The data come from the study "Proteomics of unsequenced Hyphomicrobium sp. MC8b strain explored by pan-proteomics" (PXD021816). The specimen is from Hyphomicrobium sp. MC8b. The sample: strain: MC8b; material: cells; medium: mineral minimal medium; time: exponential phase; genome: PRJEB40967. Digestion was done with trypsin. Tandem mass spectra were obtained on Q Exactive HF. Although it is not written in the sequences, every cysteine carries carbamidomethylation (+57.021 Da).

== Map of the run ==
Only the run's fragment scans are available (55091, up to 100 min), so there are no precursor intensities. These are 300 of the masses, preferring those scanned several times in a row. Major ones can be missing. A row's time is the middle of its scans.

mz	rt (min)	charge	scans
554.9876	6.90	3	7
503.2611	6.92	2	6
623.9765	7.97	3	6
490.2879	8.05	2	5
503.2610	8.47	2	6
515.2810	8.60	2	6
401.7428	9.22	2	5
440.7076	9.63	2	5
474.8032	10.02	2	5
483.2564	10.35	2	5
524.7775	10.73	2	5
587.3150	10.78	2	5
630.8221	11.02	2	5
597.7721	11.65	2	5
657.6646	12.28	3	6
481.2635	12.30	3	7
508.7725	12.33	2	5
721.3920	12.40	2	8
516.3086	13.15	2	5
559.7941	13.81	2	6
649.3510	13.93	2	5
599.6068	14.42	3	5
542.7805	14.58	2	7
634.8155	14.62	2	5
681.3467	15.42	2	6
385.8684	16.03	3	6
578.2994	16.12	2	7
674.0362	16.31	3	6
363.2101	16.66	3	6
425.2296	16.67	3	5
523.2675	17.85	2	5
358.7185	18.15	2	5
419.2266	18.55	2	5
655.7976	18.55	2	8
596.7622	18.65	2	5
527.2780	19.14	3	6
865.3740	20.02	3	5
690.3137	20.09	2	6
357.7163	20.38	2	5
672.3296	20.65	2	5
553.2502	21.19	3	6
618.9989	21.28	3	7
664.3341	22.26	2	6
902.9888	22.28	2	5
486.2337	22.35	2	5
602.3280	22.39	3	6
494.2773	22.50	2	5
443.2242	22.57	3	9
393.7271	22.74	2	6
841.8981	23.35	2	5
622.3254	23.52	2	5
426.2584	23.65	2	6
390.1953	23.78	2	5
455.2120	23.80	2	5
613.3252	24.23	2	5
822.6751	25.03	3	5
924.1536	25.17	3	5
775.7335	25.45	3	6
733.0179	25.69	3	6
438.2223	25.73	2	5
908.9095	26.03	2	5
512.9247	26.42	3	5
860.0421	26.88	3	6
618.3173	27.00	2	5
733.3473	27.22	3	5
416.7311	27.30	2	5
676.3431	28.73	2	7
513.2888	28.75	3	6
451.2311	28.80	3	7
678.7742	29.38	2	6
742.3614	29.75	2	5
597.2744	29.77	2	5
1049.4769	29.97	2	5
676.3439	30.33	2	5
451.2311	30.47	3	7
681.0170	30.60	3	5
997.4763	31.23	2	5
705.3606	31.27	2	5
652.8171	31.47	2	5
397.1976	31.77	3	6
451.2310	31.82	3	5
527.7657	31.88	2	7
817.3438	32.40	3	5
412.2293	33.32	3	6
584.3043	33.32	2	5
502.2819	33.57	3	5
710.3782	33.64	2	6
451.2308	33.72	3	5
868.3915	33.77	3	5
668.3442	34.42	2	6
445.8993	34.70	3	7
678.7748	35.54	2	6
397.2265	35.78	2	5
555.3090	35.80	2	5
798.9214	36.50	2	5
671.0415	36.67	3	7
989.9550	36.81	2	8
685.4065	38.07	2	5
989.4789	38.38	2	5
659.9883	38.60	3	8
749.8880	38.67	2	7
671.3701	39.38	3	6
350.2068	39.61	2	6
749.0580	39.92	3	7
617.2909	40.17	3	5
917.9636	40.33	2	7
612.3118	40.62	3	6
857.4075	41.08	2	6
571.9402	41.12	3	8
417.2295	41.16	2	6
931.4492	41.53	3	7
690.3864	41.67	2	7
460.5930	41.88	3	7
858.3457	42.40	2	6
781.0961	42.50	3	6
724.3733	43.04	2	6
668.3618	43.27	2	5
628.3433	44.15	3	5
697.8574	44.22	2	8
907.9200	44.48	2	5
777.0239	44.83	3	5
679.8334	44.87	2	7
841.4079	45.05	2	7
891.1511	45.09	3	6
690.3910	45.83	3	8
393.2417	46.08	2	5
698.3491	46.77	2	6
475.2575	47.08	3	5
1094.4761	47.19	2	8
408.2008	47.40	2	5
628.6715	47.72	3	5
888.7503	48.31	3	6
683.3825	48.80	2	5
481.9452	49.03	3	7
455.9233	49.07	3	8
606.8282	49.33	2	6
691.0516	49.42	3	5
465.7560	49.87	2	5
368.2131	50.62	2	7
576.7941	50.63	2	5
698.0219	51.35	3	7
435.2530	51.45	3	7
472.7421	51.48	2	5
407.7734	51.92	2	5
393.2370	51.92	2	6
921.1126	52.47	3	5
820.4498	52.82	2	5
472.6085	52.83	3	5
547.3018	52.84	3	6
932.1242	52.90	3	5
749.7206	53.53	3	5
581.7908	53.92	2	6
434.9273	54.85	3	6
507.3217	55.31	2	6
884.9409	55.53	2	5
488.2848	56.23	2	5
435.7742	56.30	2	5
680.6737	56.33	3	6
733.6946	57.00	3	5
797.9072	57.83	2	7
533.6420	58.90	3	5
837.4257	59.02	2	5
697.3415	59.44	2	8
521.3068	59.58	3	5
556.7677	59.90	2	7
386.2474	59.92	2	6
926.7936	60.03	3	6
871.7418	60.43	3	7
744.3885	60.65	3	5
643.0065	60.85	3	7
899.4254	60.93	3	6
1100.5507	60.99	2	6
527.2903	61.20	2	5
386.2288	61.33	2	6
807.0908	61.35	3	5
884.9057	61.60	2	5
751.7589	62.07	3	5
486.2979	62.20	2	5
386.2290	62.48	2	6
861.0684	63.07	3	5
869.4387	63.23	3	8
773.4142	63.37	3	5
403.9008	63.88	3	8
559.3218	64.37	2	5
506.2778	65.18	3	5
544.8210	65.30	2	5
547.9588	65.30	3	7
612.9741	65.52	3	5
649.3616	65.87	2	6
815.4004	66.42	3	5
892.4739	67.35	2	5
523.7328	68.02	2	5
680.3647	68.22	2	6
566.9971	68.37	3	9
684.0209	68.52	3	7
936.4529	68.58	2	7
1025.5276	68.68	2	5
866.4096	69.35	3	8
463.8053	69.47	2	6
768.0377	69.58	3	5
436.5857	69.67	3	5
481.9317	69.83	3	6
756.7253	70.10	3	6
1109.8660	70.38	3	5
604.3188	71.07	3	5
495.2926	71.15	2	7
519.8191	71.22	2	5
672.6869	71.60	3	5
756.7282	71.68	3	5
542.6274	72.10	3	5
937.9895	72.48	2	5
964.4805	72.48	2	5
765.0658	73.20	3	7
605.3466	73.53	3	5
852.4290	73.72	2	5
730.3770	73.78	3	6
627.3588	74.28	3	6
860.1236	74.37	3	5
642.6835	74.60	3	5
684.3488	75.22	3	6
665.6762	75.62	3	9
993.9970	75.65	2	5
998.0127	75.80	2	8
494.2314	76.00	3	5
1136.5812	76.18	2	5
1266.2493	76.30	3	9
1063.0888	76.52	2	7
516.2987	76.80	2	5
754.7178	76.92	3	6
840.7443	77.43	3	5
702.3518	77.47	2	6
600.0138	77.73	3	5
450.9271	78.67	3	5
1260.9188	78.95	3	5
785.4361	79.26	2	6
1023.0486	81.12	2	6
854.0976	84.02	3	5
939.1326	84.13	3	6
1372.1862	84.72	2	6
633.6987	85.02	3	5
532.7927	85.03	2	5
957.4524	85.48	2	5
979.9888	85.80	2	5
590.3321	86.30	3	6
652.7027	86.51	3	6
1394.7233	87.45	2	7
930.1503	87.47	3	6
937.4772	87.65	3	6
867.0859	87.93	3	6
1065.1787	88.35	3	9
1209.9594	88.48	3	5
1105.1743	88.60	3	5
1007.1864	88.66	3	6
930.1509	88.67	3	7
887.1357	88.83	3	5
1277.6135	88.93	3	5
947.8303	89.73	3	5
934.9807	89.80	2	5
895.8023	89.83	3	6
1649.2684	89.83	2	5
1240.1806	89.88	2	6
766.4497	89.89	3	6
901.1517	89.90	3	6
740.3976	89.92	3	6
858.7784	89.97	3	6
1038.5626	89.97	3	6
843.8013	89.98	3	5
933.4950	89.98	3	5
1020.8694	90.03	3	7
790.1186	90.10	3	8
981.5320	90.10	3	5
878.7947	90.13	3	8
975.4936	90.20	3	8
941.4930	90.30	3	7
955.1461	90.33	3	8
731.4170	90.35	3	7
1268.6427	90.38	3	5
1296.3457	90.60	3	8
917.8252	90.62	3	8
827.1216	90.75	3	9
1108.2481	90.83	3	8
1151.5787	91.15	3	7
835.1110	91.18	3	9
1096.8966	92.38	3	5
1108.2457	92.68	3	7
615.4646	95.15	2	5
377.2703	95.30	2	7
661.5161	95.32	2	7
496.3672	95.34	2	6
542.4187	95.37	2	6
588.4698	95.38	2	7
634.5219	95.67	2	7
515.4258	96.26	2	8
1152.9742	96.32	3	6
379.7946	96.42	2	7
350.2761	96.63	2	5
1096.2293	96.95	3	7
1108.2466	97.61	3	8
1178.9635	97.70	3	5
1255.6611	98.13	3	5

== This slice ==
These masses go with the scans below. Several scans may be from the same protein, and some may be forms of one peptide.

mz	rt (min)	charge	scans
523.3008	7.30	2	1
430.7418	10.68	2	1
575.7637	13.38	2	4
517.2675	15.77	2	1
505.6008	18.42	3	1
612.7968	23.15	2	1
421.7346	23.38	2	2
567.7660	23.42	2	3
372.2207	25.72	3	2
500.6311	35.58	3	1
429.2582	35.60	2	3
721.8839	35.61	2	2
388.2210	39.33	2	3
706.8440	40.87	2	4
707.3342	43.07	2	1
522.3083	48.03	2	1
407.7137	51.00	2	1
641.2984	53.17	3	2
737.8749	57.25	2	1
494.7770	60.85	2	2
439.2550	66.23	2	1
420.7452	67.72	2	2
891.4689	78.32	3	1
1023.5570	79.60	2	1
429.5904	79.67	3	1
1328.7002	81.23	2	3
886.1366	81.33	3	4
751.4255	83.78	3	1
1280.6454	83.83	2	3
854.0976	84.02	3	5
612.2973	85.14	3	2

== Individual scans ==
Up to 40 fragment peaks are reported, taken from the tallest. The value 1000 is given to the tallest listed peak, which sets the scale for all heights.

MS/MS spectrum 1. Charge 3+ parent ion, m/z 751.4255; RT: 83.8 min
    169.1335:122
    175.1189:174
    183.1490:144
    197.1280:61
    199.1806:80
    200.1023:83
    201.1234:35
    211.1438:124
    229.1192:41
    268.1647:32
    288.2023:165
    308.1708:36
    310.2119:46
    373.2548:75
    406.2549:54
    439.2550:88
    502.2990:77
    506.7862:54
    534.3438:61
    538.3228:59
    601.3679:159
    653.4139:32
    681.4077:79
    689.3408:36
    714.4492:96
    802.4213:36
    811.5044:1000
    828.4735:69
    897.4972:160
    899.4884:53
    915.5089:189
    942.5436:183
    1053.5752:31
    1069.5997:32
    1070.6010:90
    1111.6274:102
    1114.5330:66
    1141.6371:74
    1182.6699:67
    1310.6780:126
Peak identities: 169.13 [PV-CO internal]; 175.12 [y1]; 183.15 [PL-CO internal]; 197.13 [PV internal]; 199.18 [a2]; 200.10 [AQ internal]; 201.12 [VE-CO internal]; 211.14 [PL internal]; 229.12 [VE internal]; 268.16 [PVA internal]; 308.17 [GLH internal]; 310.21 [PLV internal]; 373.25 [y3]; 406.25 [y7 2+]; 439.26 [PLVE internal]; 502.30 [y4]; 506.79 [b9 2+]; 534.34 [b5]; 538.32 [PLVEV internal]; 601.37 [y5]; 653.41 [a6]; 681.41 [b6]; 714.45 [y6]; 811.50 [y7]; 828.47 [b7]; 897.50 [b8-H2O]; 915.51 [b8]; 942.54 [y8]; 1053.58 [y9-NH3]; 1070.60 [y9]; 1111.63 [b10]; 1141.64 [y10]; 1182.67 [b11]
Candidates, best first:
1) LIGLHFFSPVAQMPLVEVVR, 99%

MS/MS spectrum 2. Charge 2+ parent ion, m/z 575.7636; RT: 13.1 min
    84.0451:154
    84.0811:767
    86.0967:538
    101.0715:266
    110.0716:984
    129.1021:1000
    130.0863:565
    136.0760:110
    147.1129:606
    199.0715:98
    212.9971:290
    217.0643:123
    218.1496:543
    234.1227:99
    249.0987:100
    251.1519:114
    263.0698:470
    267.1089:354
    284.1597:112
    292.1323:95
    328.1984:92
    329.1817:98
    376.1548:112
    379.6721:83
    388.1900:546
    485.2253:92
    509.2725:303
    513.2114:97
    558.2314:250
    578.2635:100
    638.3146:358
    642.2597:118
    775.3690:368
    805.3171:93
Peak identities: 84.05 [imm. E-H2O]; 84.08 [imm. K-NH3]; 86.10 [imm. L/I]; 101.07 [imm. Q]; 110.07 [imm. H]; 129.10 [y1-H2O]; 130.09 [y1-NH3]; 136.08 [imm. Y]; 147.11 [y1]; 199.07 [b2-CH4SO]; 218.15 [y2]; 249.10 [HE-H2O internal]; 251.15 [IH internal]; 263.07 [b2]; 267.11 [HE internal]; 328.20 [y3-H2O]; 329.18 [y3-NH3]; 376.15 [b3]; 379.67 [y6-NH3 2+]; 388.19 [y6 2+]; 509.27 [y4]; 513.21 [b4]; 558.23 [HEYQ internal]; 638.31 [y5]; 642.26 [b5]; 775.37 [y6]; 805.32 [b6]
Candidates, best first:
1) M[+15.9949]DIHEYQAK, 99%

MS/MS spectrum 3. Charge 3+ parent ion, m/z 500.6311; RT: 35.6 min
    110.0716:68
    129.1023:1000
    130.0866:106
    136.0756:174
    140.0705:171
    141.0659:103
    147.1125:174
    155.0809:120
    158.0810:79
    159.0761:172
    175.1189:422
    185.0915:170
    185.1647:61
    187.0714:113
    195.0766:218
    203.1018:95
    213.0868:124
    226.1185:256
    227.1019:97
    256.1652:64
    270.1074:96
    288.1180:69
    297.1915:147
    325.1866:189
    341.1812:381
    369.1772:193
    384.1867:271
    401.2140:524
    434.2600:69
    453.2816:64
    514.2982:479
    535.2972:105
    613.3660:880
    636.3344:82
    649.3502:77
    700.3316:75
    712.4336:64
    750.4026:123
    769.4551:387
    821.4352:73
Peak identities: 129.10 [y1-H2O]; 130.09 [y1-NH3]; 147.11 [y1]; 434.26 [y4]; 649.35 [y6]; 750.40 [y7]; 821.44 [y8]
Candidates, best first:
1) IKPGAVLATNTSSLK, 90%

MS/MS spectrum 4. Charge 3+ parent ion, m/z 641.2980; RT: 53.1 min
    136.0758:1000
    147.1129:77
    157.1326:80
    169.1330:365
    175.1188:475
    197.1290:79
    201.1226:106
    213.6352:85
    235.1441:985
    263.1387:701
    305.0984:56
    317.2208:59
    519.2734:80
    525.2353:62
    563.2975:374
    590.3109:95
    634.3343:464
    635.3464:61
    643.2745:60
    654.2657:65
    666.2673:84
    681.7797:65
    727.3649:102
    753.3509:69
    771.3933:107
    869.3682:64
Peak identities: no ion series assigned
Candidates, best first: not identified

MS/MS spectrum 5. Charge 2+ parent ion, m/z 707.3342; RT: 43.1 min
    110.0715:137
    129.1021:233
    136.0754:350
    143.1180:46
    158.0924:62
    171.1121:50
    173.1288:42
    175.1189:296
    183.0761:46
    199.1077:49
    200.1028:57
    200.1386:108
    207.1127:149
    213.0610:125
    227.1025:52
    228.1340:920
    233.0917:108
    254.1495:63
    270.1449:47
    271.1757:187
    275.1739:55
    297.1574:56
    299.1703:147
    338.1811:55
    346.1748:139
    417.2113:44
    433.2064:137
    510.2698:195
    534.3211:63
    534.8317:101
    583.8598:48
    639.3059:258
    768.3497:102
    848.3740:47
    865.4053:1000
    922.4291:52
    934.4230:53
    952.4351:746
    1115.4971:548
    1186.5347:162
Peak identities: 136.08 [imm. Y]; 143.12 [GL-CO internal]; 158.09 [y1-NH3]; 171.11 [GL internal]; 175.12 [y1]; 199.11 [PE-CO internal]; 200.14 [a3]; 227.10 [PE internal]; 228.13 [b3]; 271.18 [a4]; 299.17 [b4]; 338.18 [y2]; 433.21 [y7 2+]; 510.27 [y4]; 639.31 [y5]; 768.35 [y6]; 848.37 [y7-NH3]; 865.41 [y7]; 934.42 [y8-H2O]; 952.44 [y8]; 1115.50 [y9]; 1186.53 [y10]
Candidates, best first:
1) GGLAYSPEQ[+0.9840]ATYR, 99%

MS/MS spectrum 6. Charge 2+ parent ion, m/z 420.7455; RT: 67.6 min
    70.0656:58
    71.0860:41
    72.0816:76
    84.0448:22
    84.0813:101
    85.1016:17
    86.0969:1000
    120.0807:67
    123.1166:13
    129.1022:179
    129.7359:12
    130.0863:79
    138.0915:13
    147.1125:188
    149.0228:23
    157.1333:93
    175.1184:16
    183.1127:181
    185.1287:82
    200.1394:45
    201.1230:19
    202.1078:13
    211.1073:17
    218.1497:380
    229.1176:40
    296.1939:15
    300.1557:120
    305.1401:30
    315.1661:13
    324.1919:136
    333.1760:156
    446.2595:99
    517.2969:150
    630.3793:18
Peak identities: 72.08 [imm. V]; 84.04 [a1]; 84.08 [imm. K-NH3]; 86.10 [imm. L/I]; 129.10 [y1-H2O]; 130.09 [y1-NH3]; 147.11 [y1]; 157.13 [LA-CO internal]; 183.11 [a2]; 185.13 [LA internal]; 200.14 [y2-H2O]; 201.12 [y2-NH3]; 211.11 [b2]; 218.15 [y2]; 229.12 [LD internal]; 296.19 [a3]; 300.16 [ALD internal]; 315.17 [y3-H2O]; 324.19 [b3]; 333.18 [y3]; 446.26 [y4]; 517.30 [y5]; 630.38 [y6]
Candidates, best first:
1) [-17.0265]-QVLALDAK, 99%

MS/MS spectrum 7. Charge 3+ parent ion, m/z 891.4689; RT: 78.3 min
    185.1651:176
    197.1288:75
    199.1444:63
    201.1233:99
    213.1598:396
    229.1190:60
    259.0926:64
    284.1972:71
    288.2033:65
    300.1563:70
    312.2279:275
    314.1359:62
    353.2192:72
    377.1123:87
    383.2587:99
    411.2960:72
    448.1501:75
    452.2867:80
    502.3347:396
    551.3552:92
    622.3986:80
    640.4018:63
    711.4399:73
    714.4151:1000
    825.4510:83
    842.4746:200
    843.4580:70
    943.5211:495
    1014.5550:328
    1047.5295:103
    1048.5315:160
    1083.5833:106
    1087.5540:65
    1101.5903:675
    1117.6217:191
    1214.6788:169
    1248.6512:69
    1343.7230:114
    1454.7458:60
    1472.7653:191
Peak identities: no ion series assigned
Candidates, best first: no confident match

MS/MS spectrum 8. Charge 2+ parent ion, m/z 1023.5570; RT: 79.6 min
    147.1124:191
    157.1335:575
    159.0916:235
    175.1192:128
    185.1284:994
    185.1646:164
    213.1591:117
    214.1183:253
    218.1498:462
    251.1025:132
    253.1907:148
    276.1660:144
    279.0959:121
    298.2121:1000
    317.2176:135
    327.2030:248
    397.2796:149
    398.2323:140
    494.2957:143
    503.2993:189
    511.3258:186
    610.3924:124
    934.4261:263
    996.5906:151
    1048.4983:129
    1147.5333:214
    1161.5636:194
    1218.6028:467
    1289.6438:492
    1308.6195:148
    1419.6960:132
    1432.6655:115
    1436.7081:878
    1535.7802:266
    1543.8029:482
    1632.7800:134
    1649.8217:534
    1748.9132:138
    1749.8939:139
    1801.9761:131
Peak identities: 147.11 [y1]; 157.13 [a2]; 159.09 [imm. W]; 185.13 [b2]; 185.16 [LV-CO internal]; 213.16 [LV internal]; 214.12 [VN internal]; 218.15 [y2]; 298.21 [b3]; 317.22 [y3]; 327.20 [LVN internal]; 397.28 [b4]; 494.30 [b5-NH3]; 503.30 [y4]; 511.33 [b5]; 610.39 [b6]; 1048.50 [y8]; 1218.60 [y10]; 1289.64 [y11]; 1436.71 [y12]; 1535.78 [y13]; 1543.80 [b14]; 1632.78 [y14-NH3]; 1649.82 [y14]
Candidates, best first:
1) AILVNVFAGINRCDWVAK, 90%

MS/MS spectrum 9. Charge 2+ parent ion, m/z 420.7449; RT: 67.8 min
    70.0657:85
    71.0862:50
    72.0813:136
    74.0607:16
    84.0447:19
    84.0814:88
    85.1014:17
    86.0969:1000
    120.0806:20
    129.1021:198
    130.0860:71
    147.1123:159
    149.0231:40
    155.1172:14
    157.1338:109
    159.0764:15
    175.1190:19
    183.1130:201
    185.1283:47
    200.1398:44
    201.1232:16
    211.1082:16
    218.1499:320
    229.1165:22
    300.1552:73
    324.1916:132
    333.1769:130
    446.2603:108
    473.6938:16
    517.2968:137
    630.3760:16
Same precursor as scan 6 and at about the same time. Recurring here: that scan's b2, b3, y1, y2, y3, y4, y5 and y6.
Peak identities: 72.08 [imm. V]; 84.04 [a1]; 84.08 [imm. K-NH3]; 86.10 [imm. L/I]; 129.10 [y1-H2O]; 130.09 [y1-NH3]; 147.11 [y1]; 157.13 [LA-CO internal]; 183.11 [a2]; 185.13 [LA internal]; 200.14 [y2-H2O]; 201.12 [y2-NH3]; 211.11 [b2]; 218.15 [y2]; 229.12 [LD internal]; 300.16 [ALD internal]; 324.19 [b3]; 333.18 [y3]; 446.26 [y4]; 517.30 [y5]; 630.38 [y6]
Candidates, best first:
1) [-17.0265]-QVLALDAK, 99%

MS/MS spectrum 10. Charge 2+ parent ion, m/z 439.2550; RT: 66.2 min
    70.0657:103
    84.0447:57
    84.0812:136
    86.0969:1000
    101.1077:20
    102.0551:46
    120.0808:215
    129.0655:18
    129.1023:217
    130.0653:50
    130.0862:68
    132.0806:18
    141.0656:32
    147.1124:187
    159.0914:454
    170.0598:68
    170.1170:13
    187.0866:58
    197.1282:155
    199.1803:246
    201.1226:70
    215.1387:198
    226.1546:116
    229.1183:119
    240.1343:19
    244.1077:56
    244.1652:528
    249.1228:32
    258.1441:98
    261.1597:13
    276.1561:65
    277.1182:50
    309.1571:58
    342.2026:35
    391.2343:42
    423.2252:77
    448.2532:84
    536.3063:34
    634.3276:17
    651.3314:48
Peak identities: 84.04 [imm. E-H2O]; 84.08 [imm. K-NH3]; 86.10 [imm. L/I]; 101.11 [imm. K]; 102.06 [imm. E]; 120.08 [imm. F]; 129.10 [y1-H2O]; 130.09 [y1-NH3]; 147.11 [y1]; 199.18 [a2]; 201.12 [ID-CO internal]; 229.12 [ID internal]; 249.12 [FE-CO internal]; 258.14 [y2-H2O]; 261.16 [LF internal]; 276.16 [y2]; 277.12 [FE internal]; 342.20 [b3]; 423.23 [y3]; 536.31 [y4]; 651.33 [y5]
Candidates, best first:
1) LIDLFEK, 80%
2) IIDIFEK, 20%

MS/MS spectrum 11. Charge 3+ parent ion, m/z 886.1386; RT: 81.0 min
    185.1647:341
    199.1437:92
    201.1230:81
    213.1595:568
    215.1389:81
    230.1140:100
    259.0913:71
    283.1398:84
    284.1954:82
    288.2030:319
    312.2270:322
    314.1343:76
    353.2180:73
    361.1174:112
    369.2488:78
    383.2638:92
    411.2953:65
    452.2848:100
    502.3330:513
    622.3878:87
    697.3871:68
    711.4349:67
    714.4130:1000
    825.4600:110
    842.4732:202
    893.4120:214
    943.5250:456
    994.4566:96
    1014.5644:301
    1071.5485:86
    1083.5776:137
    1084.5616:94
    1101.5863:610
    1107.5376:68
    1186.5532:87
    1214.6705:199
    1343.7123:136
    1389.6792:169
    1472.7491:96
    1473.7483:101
Peak identities: no ion series assigned
Candidates, best first: no confident match

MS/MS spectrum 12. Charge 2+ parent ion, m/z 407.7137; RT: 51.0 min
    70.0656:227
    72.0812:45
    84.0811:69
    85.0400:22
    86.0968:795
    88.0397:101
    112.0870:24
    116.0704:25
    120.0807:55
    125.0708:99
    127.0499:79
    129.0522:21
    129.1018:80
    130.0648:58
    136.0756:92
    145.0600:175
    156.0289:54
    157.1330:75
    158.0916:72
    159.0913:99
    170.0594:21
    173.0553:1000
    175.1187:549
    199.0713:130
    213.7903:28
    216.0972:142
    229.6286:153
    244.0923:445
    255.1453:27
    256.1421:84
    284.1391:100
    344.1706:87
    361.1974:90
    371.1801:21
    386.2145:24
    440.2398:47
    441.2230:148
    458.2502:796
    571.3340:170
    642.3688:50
Peak identities: 70.07 [imm. P]; 86.10 [imm. L/I]; 88.04 [a1]; 112.09 [imm. R-NH3]; 145.06 [a2]; 158.09 [y1-NH3]; 159.09 [imm. W]; 173.06 [b2]; 175.12 [y1]; 216.10 [a3]; 244.09 [b3]; 256.14 [PW-CO internal]; 284.14 [PW internal]; 344.17 [y2-NH3]; 361.20 [y2]; 440.24 [y3-H2O]; 441.22 [y3-NH3]; 458.25 [y3]; 571.33 [y4]; 642.37 [y5]
Candidates, best first:
1) DGALPWR, 99%

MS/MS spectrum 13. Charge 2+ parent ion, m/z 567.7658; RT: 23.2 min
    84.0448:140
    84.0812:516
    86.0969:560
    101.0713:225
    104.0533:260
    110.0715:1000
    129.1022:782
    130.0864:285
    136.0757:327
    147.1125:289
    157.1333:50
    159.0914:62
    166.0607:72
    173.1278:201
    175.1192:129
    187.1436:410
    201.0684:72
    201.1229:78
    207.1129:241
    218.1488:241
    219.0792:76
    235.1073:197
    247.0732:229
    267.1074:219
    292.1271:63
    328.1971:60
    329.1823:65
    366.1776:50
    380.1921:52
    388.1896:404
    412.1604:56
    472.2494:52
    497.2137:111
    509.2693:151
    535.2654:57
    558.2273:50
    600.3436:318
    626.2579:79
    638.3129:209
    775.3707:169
Against scan 2, this peptide measures about 16.00 Da lighter. Recurring here: that scan's y1, y2, y4, y5, y6 and y6 2+. Moved by the same mass: that scan's b2 to 247.07, b4 to 497.21, b5 to 626.26.
Peak identities: 84.04 [imm. E-H2O]; 84.08 [imm. K-NH3]; 86.10 [imm. L/I]; 101.07 [imm. Q]; 104.05 [imm. M]; 110.07 [imm. H]; 129.10 [y1-H2O]; 130.09 [y1-NH3]; 136.08 [imm. Y]; 147.11 [y1]; 201.12 [y2-NH3]; 218.15 [y2]; 219.08 [a2]; 247.07 [b2]; 267.11 [HE internal]; 292.13 [YQ internal]; 328.20 [y3-H2O]; 329.18 [y3-NH3]; 366.18 [DIH internal]; 380.19 [IHE internal]; 388.19 [y6 2+]; 497.21 [b4]; 509.27 [y4]; 558.23 [HEYQ internal]; 626.26 [b5]; 638.31 [y5]; 775.37 [y6]
Candidates, best first:
1) MDIHEYQAK, 99%

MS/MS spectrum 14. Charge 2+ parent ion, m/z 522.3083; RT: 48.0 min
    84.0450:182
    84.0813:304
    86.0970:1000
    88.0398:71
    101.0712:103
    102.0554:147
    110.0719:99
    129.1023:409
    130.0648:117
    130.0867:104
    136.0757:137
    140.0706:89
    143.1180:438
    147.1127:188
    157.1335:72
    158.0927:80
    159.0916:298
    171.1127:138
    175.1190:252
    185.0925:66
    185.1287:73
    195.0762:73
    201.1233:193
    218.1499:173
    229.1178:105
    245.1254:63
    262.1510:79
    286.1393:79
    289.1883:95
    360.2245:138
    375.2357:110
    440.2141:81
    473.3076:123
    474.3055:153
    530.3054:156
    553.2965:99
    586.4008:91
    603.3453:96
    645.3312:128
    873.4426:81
Peak identities: 84.05 [imm. Q-NH3]; 84.08 [imm. K-NH3]; 86.10 [imm. L/I]; 88.04 [imm. D]; 101.07 [a1]; 129.10 [y1-H2O]; 130.09 [y1-NH3]; 147.11 [y1]; 201.12 [y2-NH3]; 218.15 [y2]; 289.19 [y3]; 360.22 [y4]; 440.21 [b4-H2O]; 473.31 [y5]; 553.30 [b5-H2O]
Candidates, best first:
1) QTDLLIAAAK, 98%
Looks chimeric with: GIDIDLQNR [z=2] - 171.11 [b2]; 175.12 [y1]; 286.14 [b3]; 530.31 [y4]; 645.33 [y5]; 873.44 [y7]

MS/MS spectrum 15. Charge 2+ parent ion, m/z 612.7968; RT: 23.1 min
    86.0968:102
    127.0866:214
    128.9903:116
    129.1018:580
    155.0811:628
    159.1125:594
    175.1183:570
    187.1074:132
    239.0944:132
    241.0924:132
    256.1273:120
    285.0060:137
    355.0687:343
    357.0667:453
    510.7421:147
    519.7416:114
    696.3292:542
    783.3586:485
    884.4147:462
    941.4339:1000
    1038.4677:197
Peak identities: 127.09 [PG-CO internal]; 155.08 [PG internal]; 159.11 [a2]; 175.12 [y1]; 187.11 [b2]; 256.13 [PGT internal]; 510.74 [y10-H2O 2+]; 519.74 [y10 2+]; 696.33 [y6]; 783.36 [y7]; 884.41 [y8]; 941.43 [y9]; 1038.47 [y10]
Candidates, best first:
1) SVPGTSSAYAER, 99%

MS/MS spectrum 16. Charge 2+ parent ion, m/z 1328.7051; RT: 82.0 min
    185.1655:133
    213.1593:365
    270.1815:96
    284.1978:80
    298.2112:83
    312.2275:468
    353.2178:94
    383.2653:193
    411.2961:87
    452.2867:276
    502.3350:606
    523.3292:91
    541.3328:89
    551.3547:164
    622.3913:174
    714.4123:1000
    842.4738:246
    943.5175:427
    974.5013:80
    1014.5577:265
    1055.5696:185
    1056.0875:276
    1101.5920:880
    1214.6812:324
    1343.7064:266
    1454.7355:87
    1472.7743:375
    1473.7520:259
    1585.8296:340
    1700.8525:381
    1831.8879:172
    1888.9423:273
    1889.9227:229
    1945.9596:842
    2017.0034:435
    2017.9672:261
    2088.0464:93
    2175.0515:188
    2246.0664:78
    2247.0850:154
Peak identities: no ion series assigned
Candidates, best first: no reliable match

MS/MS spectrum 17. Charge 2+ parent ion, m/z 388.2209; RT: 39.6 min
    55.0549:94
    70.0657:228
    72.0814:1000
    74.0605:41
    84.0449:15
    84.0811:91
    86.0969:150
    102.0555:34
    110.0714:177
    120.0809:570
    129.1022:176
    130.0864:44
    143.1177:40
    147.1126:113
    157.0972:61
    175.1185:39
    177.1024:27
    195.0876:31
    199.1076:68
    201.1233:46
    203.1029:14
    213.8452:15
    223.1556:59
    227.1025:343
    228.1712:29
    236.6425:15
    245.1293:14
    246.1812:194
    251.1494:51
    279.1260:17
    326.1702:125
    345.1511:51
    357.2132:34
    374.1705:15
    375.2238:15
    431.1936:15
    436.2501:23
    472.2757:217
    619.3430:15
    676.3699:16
Peak identities: 70.07 [imm. P]; 72.08 [imm. V]; 84.04 [imm. E-H2O]; 84.08 [imm. K-NH3]; 102.06 [imm. E]; 120.08 [imm. F]; 129.10 [a2]; 130.09 [y1-NH3]; 147.11 [y1]; 157.10 [b2]; 199.11 [PE-CO internal]; 227.10 [PE internal]; 228.17 [y2-H2O]; 236.64 [y4 2+]; 245.13 [FP internal]; 246.18 [y2]; 326.17 [PEV internal]; 357.21 [y3-H2O]; 374.17 [FPE internal]; 375.22 [y3]; 431.19 [GFPE internal]; 472.28 [y4]; 619.34 [y5]; 676.37 [y6]
Candidates, best first:
1) VGFPEVK, 99%

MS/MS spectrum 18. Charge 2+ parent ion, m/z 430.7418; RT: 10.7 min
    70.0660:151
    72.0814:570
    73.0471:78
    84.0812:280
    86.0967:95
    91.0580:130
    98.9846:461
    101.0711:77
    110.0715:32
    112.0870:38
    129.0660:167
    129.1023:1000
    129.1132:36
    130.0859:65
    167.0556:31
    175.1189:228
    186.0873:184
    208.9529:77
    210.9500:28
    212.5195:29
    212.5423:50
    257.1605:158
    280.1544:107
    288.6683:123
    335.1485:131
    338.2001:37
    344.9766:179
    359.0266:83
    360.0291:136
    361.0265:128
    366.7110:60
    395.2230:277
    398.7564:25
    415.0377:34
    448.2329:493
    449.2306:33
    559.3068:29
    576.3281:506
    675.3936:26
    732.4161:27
Peak identities: 72.08 [imm. V]; 84.08 [imm. K-NH3]; 86.10 [imm. L/I]; 101.07 [a2]; 112.09 [imm. R-NH3]; 129.07 [b2]; 129.11 [imm. R]; 175.12 [y1]; 186.09 [b3]; 280.15 [y4-NH3 2+]; 288.67 [y4 2+]; 335.15 [y2]; 338.20 [y5 2+]; 366.71 [y6 2+]; 395.22 [y7 2+]; 448.23 [y3]; 559.31 [y4-NH3]; 576.33 [y4]; 675.39 [y5]; 732.42 [y6]
Candidates, best first:
1) AGGVKLCR, 99%

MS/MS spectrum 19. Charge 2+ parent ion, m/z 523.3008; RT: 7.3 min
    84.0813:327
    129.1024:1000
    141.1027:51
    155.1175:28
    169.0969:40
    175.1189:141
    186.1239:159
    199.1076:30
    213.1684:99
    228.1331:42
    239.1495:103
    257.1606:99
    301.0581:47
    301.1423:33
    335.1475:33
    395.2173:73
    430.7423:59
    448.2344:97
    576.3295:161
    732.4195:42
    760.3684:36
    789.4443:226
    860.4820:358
Against scan 18, this peptide measures about 185.12 Da heavier. Recurring here: scan 18's y1, y2, y3, y4 and y6.
Peak identities: 84.08 [imm. K-NH3]; 169.10 [b2-NH3]; 175.12 [y1]; 186.12 [b2]; 239.15 [b3-H2O]; 257.16 [b3]; 335.15 [y2]; 430.74 [y8 2+]; 448.23 [y3]; 576.33 [y4]; 732.42 [y6]; 789.44 [y7]; 860.48 [y8]
Candidates, best first:
1) GKAGGVKLCR, 99%

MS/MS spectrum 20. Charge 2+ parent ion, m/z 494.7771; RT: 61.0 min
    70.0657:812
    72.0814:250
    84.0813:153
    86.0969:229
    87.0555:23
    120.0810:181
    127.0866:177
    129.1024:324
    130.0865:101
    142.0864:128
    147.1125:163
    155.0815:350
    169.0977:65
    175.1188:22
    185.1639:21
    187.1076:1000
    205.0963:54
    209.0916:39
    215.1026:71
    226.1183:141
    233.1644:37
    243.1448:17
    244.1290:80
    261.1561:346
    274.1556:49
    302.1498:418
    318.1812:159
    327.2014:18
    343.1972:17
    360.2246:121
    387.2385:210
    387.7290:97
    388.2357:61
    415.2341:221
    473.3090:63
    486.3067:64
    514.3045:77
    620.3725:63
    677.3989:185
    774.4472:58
Peak identities: 70.07 [imm. P]; 72.08 [imm. V]; 84.08 [imm. K-NH3]; 86.10 [imm. L/I]; 87.06 [imm. N]; 120.08 [imm. F]; 127.09 [PG-CO internal]; 129.10 [y1-H2O]; 130.09 [y1-NH3]; 147.11 [y1]; 155.08 [PG internal]; 187.11 [a2]; 205.10 [GF internal]; 215.10 [b2]; 243.14 [y2-H2O]; 244.13 [y2-NH3]; 261.16 [y2]; 302.15 [PGF internal]; 318.18 [GFL internal]; 327.20 [LVN internal]; 343.20 [y3-NH3]; 360.22 [y3]; 387.73 [y7 2+]; 415.23 [PGFL internal]; 473.31 [y4]; 514.30 [PGFLV internal]; 620.37 [y5]; 677.40 [y6]; 774.45 [y7]
Candidates, best first:
1) DVPGFLVNK, 99%

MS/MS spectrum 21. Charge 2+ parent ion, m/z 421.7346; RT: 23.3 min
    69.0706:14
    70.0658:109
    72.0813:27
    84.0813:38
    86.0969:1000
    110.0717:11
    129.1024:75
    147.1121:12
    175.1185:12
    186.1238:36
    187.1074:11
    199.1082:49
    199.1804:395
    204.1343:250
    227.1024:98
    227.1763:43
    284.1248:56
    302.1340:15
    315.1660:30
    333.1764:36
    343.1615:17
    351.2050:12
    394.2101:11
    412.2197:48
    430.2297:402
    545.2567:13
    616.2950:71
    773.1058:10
Peak identities: 70.07 [imm. P]; 84.08 [imm. K-NH3]; 86.10 [imm. L/I]; 129.10 [y1-H2O]; 147.11 [y1]; 186.12 [y2-H2O]; 187.11 [y2-NH3]; 199.11 [PE-CO internal]; 199.18 [a2]; 204.13 [y2]; 227.10 [PE internal]; 227.18 [b2]; 284.12 [ADP internal]; 315.17 [y3-H2O]; 333.18 [y3]; 412.22 [y4-H2O]; 430.23 [y4]; 545.26 [y5]; 616.30 [y6]
Candidates, best first:
1) LIADPEGK, 99%

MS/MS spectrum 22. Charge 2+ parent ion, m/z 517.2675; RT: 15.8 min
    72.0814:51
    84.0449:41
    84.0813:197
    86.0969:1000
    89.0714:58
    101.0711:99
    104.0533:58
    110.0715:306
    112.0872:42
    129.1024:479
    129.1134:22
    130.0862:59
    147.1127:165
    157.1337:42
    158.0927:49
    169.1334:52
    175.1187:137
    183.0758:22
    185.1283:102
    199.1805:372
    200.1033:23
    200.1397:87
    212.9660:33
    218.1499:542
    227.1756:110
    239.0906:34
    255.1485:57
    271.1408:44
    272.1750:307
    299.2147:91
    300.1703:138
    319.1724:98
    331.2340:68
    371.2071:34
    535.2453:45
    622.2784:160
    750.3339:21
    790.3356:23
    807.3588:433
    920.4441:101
Peak identities: 84.04 [imm. E-H2O]; 86.10 [imm. L/I]; 101.07 [imm. Q]; 112.09 [imm. R-NH3]; 129.11 [imm. R]; 158.09 [y1-NH3]; 175.12 [y1]; 199.18 [a2]; 227.18 [b2]; 319.17 [y3]; 535.25 [y5]; 622.28 [y6]; 750.33 [y7]; 790.34 [y8-NH3]; 807.36 [y8]; 920.44 [y9]
Candidates, best first:
1) ILGQSSEGSR, 99%

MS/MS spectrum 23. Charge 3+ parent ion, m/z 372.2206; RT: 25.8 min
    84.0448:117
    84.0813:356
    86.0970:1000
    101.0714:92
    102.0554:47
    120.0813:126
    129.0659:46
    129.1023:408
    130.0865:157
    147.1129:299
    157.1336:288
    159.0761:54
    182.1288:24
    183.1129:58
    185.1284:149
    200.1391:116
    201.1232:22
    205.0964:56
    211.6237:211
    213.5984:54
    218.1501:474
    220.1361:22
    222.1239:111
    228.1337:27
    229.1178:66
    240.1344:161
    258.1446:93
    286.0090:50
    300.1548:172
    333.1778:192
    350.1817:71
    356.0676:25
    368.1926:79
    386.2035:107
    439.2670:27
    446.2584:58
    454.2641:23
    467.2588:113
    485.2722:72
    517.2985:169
Compared with scan 6, the neutral mass is about 274.16 Da heavier. The peaks in common include scan 6's y1, y2, y3, y4 and y5. Moved by the same mass: that scan's b2 to 485.27 (b4 here).
Peak identities: 84.04 [imm. E-H2O]; 84.08 [imm. K-NH3]; 86.10 [imm. L/I]; 101.07 [imm. Q]; 102.06 [a1]; 129.10 [y1-H2O]; 130.09 [y1-NH3]; 147.11 [y1]; 157.13 [LA-CO internal]; 185.13 [LA internal]; 200.14 [y2-H2O]; 201.12 [y2-NH3]; 218.15 [y2]; 228.13 [QV internal]; 229.12 [LD internal]; 240.13 [b2-H2O]; 258.14 [b2]; 300.15 [ALD internal]; 333.18 [y3]; 368.19 [b3-H2O]; 386.20 [b3]; 446.26 [y4]; 467.26 [b4-H2O]; 485.27 [b4]; 517.30 [y5]
Candidates, best first:
1) EKQVLALDAK, 99%

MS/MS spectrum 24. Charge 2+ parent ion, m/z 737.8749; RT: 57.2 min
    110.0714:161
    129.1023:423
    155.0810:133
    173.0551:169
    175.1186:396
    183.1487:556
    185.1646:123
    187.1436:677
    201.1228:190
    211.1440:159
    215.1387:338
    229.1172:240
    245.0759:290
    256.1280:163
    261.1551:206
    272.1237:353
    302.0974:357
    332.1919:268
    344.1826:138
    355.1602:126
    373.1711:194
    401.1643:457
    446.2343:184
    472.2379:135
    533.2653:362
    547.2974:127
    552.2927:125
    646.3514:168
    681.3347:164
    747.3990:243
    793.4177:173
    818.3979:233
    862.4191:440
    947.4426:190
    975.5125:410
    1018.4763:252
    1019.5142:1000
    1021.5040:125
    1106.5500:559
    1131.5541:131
Peak identities: 110.07 [imm. H]; 175.12 [y1]; 187.14 [a2]; 215.14 [b2]; 344.18 [b3]; 552.29 [y4]; 681.33 [y5]; 818.40 [y6]; 947.44 [y7]; 1018.48 [y8]; 1131.55 [y9]
Candidates, best first:
1) TLELAEHEFMVR, 99%

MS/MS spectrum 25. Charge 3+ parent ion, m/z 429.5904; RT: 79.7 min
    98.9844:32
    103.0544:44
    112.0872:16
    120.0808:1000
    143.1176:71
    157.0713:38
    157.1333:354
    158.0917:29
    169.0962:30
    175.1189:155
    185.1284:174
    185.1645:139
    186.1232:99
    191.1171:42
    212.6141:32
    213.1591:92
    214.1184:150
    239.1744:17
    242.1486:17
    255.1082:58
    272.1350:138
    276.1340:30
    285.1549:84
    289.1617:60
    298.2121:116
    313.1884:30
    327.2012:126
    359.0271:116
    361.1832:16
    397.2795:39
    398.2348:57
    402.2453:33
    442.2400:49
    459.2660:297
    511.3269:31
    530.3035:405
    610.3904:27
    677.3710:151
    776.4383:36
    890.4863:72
Relative to scan 8, this peptide measures about 759.35 Da lighter. The peaks in common include that scan's b2, b3, b4, b5 and b6. Moved by the same mass: that scan's y11 to 530.30 (y5 here), y12 to 677.37 (y6 here), y13 to 776.44 (y7 here), y14 to 890.49 (y8 here).
Peak identities: 112.09 [imm. R-NH3]; 120.08 [imm. F]; 157.13 [a2]; 158.09 [y1-NH3]; 175.12 [y1]; 185.13 [b2]; 185.16 [LV-CO internal]; 186.12 [VN-CO internal]; 213.16 [LV internal]; 214.12 [VN internal]; 242.15 [AGI internal]; 272.14 [y2-NH3]; 276.13 [FAG internal]; 285.15 [GIN internal]; 289.16 [y2]; 298.21 [b3]; 313.19 [VNV internal]; 327.20 [LVN internal]; 397.28 [b4]; 402.25 [y3]; 442.24 [y4-NH3]; 459.27 [y4]; 511.33 [b5]; 530.30 [y5]; 610.39 [b6]; 677.37 [y6]; 776.44 [y7]; 890.49 [y8]
Candidates, best first:
1) AILVNVFAGINR, 99%

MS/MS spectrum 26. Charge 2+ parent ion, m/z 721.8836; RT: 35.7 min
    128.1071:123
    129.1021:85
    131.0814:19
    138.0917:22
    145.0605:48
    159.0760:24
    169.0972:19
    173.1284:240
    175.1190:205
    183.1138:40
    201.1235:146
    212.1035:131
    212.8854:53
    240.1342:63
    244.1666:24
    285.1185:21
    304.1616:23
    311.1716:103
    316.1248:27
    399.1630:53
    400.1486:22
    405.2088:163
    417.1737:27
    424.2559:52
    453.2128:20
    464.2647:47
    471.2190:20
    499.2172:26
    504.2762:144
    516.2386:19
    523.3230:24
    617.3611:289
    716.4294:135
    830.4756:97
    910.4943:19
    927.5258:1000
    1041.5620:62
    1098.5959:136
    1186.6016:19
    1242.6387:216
Peak identities: 131.08 [TG-CO internal]; 145.06 [GS internal]; 159.08 [TG internal]; 173.13 [a2]; 175.12 [y1]; 183.11 [b2-H2O]; 201.12 [b2]; 212.10 [NP internal]; 240.13 [b3-H2O]; 304.16 [y2]; 311.17 [PNV internal]; 316.12 [GSGN internal]; 405.21 [y3]; 424.26 [PNVL internal]; 464.26 [y8 2+]; 499.22 [b6-NH3]; 504.28 [y4]; 516.24 [b6]; 523.32 [PNVLV internal]; 617.36 [y5]; 716.43 [y6]; 830.48 [y7]; 910.49 [y8-NH3]; 927.53 [y8]; 1041.56 [y9]; 1098.60 [y10]; 1242.64 [y12]
Candidates, best first:
1) VTGSGNPNVLVTER, 99%

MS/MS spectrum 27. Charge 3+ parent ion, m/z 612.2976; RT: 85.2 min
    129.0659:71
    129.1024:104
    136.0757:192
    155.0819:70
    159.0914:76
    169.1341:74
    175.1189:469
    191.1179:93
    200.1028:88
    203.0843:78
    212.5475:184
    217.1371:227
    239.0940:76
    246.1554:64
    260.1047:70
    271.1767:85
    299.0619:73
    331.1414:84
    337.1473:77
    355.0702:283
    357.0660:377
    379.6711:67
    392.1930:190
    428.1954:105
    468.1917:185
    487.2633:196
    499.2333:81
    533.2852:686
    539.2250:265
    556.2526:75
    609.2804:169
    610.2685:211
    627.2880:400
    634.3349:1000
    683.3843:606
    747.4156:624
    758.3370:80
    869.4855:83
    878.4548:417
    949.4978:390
Peak identities: 129.07 [AG internal]; 155.08 [GP internal]; 175.12 [y1]; 200.10 [b2]; 203.08 [MA internal]; 260.10 [MQ internal]; 271.18 [y2-NH3]; 331.14 [AMQ internal]; 337.15 [b4-NH3]; 468.19 [b5-NH3]; 533.29 [y5]; 539.23 [b6-NH3]; 556.25 [b6]; 609.28 [b7-H2O]; 610.27 [b7-NH3]; 627.29 [b7]; 634.33 [y6]; 747.42 [y7]; 758.34 [b8]; 878.45 [y8]; 949.50 [y9]
Candidates, best first:
1) QAGPMAAMQAMLTGGMIR, 99%

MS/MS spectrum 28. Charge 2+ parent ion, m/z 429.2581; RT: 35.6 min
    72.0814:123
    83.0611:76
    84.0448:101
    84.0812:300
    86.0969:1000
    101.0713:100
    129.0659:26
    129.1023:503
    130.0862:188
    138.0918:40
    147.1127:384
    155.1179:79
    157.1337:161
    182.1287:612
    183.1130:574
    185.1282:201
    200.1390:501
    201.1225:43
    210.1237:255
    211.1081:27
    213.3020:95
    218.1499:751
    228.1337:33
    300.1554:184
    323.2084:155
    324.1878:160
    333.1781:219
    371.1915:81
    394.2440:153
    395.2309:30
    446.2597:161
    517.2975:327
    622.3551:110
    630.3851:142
Relative to scan 6, this peptide measures about 17.03 Da heavier. Shared peaks include that scan's y1, y2, y3, y4, y5 and y6. Moved by the same mass: that scan's b2 to 228.13.
Peak identities: 72.08 [imm. V]; 84.04 [imm. Q-NH3]; 84.08 [imm. K-NH3]; 86.10 [imm. L/I]; 101.07 [a1]; 129.10 [y1-H2O]; 130.09 [y1-NH3]; 147.11 [y1]; 157.13 [LA-CO internal]; 185.13 [LA internal]; 200.14 [a2]; 201.12 [y2-NH3]; 210.12 [b2-H2O]; 211.11 [b2-NH3]; 218.15 [y2]; 228.13 [b2]; 300.16 [ALD internal]; 323.21 [b3-H2O]; 324.19 [b3-NH3]; 333.18 [y3]; 371.19 [ALDA internal]; 394.24 [b4-H2O]; 395.23 [b4-NH3]; 446.26 [y4]; 517.30 [y5]; 622.36 [b6-H2O]; 630.39 [y6]
Candidates, best first:
1) QVLALDAK, 99%

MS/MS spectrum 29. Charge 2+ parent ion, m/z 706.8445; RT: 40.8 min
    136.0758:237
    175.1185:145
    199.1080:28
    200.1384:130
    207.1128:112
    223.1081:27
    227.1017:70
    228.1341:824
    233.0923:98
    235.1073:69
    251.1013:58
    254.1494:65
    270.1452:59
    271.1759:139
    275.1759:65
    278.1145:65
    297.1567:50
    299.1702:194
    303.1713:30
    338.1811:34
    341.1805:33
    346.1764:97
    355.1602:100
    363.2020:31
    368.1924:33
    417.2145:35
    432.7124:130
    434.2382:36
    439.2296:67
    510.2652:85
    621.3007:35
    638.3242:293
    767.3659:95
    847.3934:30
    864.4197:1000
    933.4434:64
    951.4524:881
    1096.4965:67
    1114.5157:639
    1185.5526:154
Compared with scan 5, the neutral mass is about 0.98 Da lighter. The peaks in common include scan 5's b3, b4, y1, y2 and y4. Shifted by that mass, divided by the ion's charge: that scan's y5 to 638.32, y6 to 767.37, y7 to 864.42, y7 2+ to 432.71, y8 to 951.45.
Peak identities: 136.08 [imm. Y]; 175.12 [y1]; 199.11 [PE-CO internal]; 200.14 [a3]; 207.11 [AY-CO internal]; 223.11 [YS-CO internal]; 227.10 [PE internal]; 228.13 [b3]; 233.09 [YS-H2O internal]; 235.11 [AY internal]; 251.10 [YS internal]; 271.18 [a4]; 299.17 [b4]; 338.18 [y2]; 355.16 [PEQ internal]; 432.71 [y7 2+]; 439.23 [y3]; 510.27 [y4]; 621.30 [y5-NH3]; 638.32 [y5]; 767.37 [y6]; 847.39 [y7-NH3]; 864.42 [y7]; 933.44 [y8-H2O]; 951.45 [y8]; 1096.50 [y9-H2O]; 1114.52 [y9]; 1185.55 [y10]
Candidates, best first:
1) GGLAYSPEQATYR, 99%

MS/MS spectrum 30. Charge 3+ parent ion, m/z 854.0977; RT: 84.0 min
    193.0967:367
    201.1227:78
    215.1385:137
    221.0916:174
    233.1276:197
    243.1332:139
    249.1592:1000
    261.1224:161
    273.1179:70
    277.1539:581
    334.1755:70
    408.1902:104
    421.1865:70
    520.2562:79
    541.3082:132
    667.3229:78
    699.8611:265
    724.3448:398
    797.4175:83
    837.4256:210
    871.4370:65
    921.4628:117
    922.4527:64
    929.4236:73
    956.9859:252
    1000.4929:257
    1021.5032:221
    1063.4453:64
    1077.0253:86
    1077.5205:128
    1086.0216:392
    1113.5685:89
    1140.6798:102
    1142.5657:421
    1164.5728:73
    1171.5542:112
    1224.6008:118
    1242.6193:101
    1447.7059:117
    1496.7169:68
Peak identities: 215.14 [IE-CO internal]; 243.13 [IE internal]; 249.16 [a2]; 273.12 [y2-NH3]; 277.15 [b2]; 334.18 [YLG internal]; 421.19 [y3]; 520.26 [y4]; 667.32 [y5]; 699.86 [y11 2+]; 724.34 [y6]; 837.43 [y7]; 921.46 [y15 2+]; 956.99 [y16 2+]; 1000.49 [y8]; 1021.50 [y17 2+]; 1077.03 [y18-H2O 2+]; 1077.52 [y18-NH3 2+]; 1086.02 [y18 2+]; 1113.57 [y9]; 1142.57 [y19 2+]; 1224.60 [y10-H2O]; 1242.62 [y10]; 1447.71 [b12]; 1496.72 [y12-NH3]
Candidates, best first:
1) LYIEEATNIDREIYLGFVMDR, 99%

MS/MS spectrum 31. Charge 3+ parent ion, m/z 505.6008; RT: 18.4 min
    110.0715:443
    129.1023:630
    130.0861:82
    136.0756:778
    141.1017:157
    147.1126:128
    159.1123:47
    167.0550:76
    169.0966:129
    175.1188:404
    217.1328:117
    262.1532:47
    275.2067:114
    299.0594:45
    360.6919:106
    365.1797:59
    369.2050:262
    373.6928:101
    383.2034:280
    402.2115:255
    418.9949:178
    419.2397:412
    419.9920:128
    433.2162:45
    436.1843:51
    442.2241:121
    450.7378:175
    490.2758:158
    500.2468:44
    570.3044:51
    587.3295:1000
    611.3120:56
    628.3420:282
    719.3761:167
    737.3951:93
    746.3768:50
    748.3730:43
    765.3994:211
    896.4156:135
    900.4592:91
Peak identities: 110.07 [imm. H]; 136.08 [imm. Y]; 141.10 [PA-CO internal]; 169.10 [PA internal]; 175.12 [y1]; 383.20 [b6 2+]; 402.21 [y3-NH3]; 419.24 [y3]; 490.28 [y4]; 500.25 [VRED internal]; 570.30 [y5-NH3]; 587.33 [y5]; 611.31 [b5-NH3]; 628.34 [b5]; 748.37 [b6-NH3]; 765.40 [b6]
Candidates, best first:
1) KVREDHYPAPFR, 99%

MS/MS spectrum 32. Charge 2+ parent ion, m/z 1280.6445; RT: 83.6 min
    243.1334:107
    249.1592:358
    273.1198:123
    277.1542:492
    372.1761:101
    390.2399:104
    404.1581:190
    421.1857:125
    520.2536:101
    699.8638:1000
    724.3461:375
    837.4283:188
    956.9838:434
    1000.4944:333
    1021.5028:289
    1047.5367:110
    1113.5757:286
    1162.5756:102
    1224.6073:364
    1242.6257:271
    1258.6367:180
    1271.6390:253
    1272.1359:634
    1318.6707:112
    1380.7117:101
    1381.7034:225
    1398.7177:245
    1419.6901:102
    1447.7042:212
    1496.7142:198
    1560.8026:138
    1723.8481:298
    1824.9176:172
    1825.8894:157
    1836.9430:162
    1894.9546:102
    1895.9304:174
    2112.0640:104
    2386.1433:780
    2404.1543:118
Same neutral mass as scan 30, in a different charge state and at about the same time. Shared peaks include scan 30's y6, y7, y8, y9, y10, y11 2+, y16 2+ and y17 2+.
Peak identities: 243.13 [IE internal]; 249.16 [a2]; 273.12 [y2-NH3]; 277.15 [b2]; 372.18 [IEE internal]; 390.24 [b3]; 404.16 [y3-NH3]; 421.19 [y3]; 520.25 [y4]; 699.86 [y11 2+]; 724.35 [y6]; 837.43 [y7]; 956.98 [y16 2+]; 1000.49 [y8]; 1021.50 [y17 2+]; 1047.54 [b9]; 1113.58 [y9]; 1162.58 [b10]; 1224.61 [y10-H2O]; 1242.63 [y10]; 1271.64 [prec-H2O 2+]; 1272.14 [prec-NH3 2+]; 1318.67 [b11]; 1380.71 [y11-H2O]; 1381.70 [y11-NH3]; 1398.72 [y11]; 1447.70 [b12]; 1496.71 [y12-NH3]; 1560.80 [b13]; 1723.85 [b14]; 1824.92 [y15-NH3]; 1836.94 [b15]; 1894.95 [y16-H2O]; 1895.93 [y16-NH3]; 2386.14 [b20]
Candidates, best first:
1) LYIEEATNIDREIYLGFVMDR, 99%

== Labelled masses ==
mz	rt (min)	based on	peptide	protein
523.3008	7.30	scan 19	GKAGGVKLCR	sucC
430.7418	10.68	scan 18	AGGVKLCR	sucC
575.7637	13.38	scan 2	M[+15.9949]DIHEYQAK	sucC
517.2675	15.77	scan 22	ILGQSSEGSR	enoyl-CoA hydratase (A0A1I7NWQ2)
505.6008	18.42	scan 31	KVREDHYPAPFR	enoyl-CoA hydratase (A0A1I7NWQ2)
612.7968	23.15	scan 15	SVPGTSSAYAER	Cu(I)/Ag(I) efflux system membrane protein CusA/SilA (A0A1I7NK23)
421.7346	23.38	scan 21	LIADPEGK	enoyl-CoA hydratase (A0A1I7NWQ2)
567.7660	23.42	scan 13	MDIHEYQAK	sucC
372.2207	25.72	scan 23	EKQVLALDAK	a variant or close relative of sucC
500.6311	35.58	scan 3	IKPGAVLATNTSSLK	enoyl-CoA hydratase (A0A1I7NWQ2)
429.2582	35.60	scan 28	QVLALDAK	a variant or close relative of sucC
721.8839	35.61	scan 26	VTGSGNPNVLVTER	kdsA
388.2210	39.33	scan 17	VGFPEVK	enoyl-CoA hydratase (A0A1I7NWQ2)
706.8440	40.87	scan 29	GGLAYSPEQATYR	sucC
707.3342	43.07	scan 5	GGLAYSPEQ[+0.9840]ATYR	sucC
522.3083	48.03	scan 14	QTDLLIAAAK	kdsA
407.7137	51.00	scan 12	DGALPWR	-
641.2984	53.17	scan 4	unlabelled	-
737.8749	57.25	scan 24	TLELAEHEFMVR	Cu(I)/Ag(I) efflux system membrane protein CusA/SilA (A0A1I7NK23)
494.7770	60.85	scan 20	DVPGFLVNK	enoyl-CoA hydratase (A0A1I7NWQ2)
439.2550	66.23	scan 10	LIDLFEK (I or L uncertain)	enoyl-CoA hydratase (A0A1I7NWQ2)
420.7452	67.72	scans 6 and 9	[-17.0265]-QVLALDAK	a variant or close relative of sucC
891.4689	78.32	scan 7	unlabelled	-
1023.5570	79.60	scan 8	AILVNVFAGINRCDWVAK	a variant or close relative of sucC
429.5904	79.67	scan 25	AILVNVFAGINR	a variant or close relative of sucC
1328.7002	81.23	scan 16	unlabelled	-
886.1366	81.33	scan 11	unlabelled	-
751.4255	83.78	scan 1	LIGLHFFSPVAQMPLVEVVR	enoyl-CoA hydratase (A0A1I7NWQ2)
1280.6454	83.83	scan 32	LYIEEATNIDREIYLGFVMDR	sucC
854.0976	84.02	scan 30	LYIEEATNIDREIYLGFVMDR	sucC
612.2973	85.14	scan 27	QAGPMAAMQAMLTGGMIR	a variant or close relative of enoyl-CoA hydratase (A0A1I7NWQ2)

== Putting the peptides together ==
- Scans 1, 3, 10, 17, 20, 21, 22, 27 and 31: 9 peptides of enoyl-CoA hydratase (SAMN04488557_4121, A0A1I7NWQ2, Hyphomicrobium facile) or of its close relatives.
- Scans 2, 5, 6, 8, 9, 13, 18, 19, 23, 25, 28, 29, 30 and 32: 9 peptides of Succinate--CoA ligase [ADP-forming] subunit beta (sucC, A0A1I7NRW1, Hyphomicrobium facile) or of its close relatives.
- Scans 14 and 26: 2 peptides of 2-dehydro-3-deoxyphosphooctonate aldolase (kdsA, A0A1I7NWA8, Hyphomicrobium facile). These scans cover residues 128-137 and 162-175 of its 288 residues.
- Scans 15 and 24: 2 peptides of Cu(I)/Ag(I) efflux system membrane protein CusA/SilA (SAMN04488557_2453, A0A1I7NK23, Hyphomicrobium facile). These scans cover residues 219-230 and 695-706 of its 1053 residues.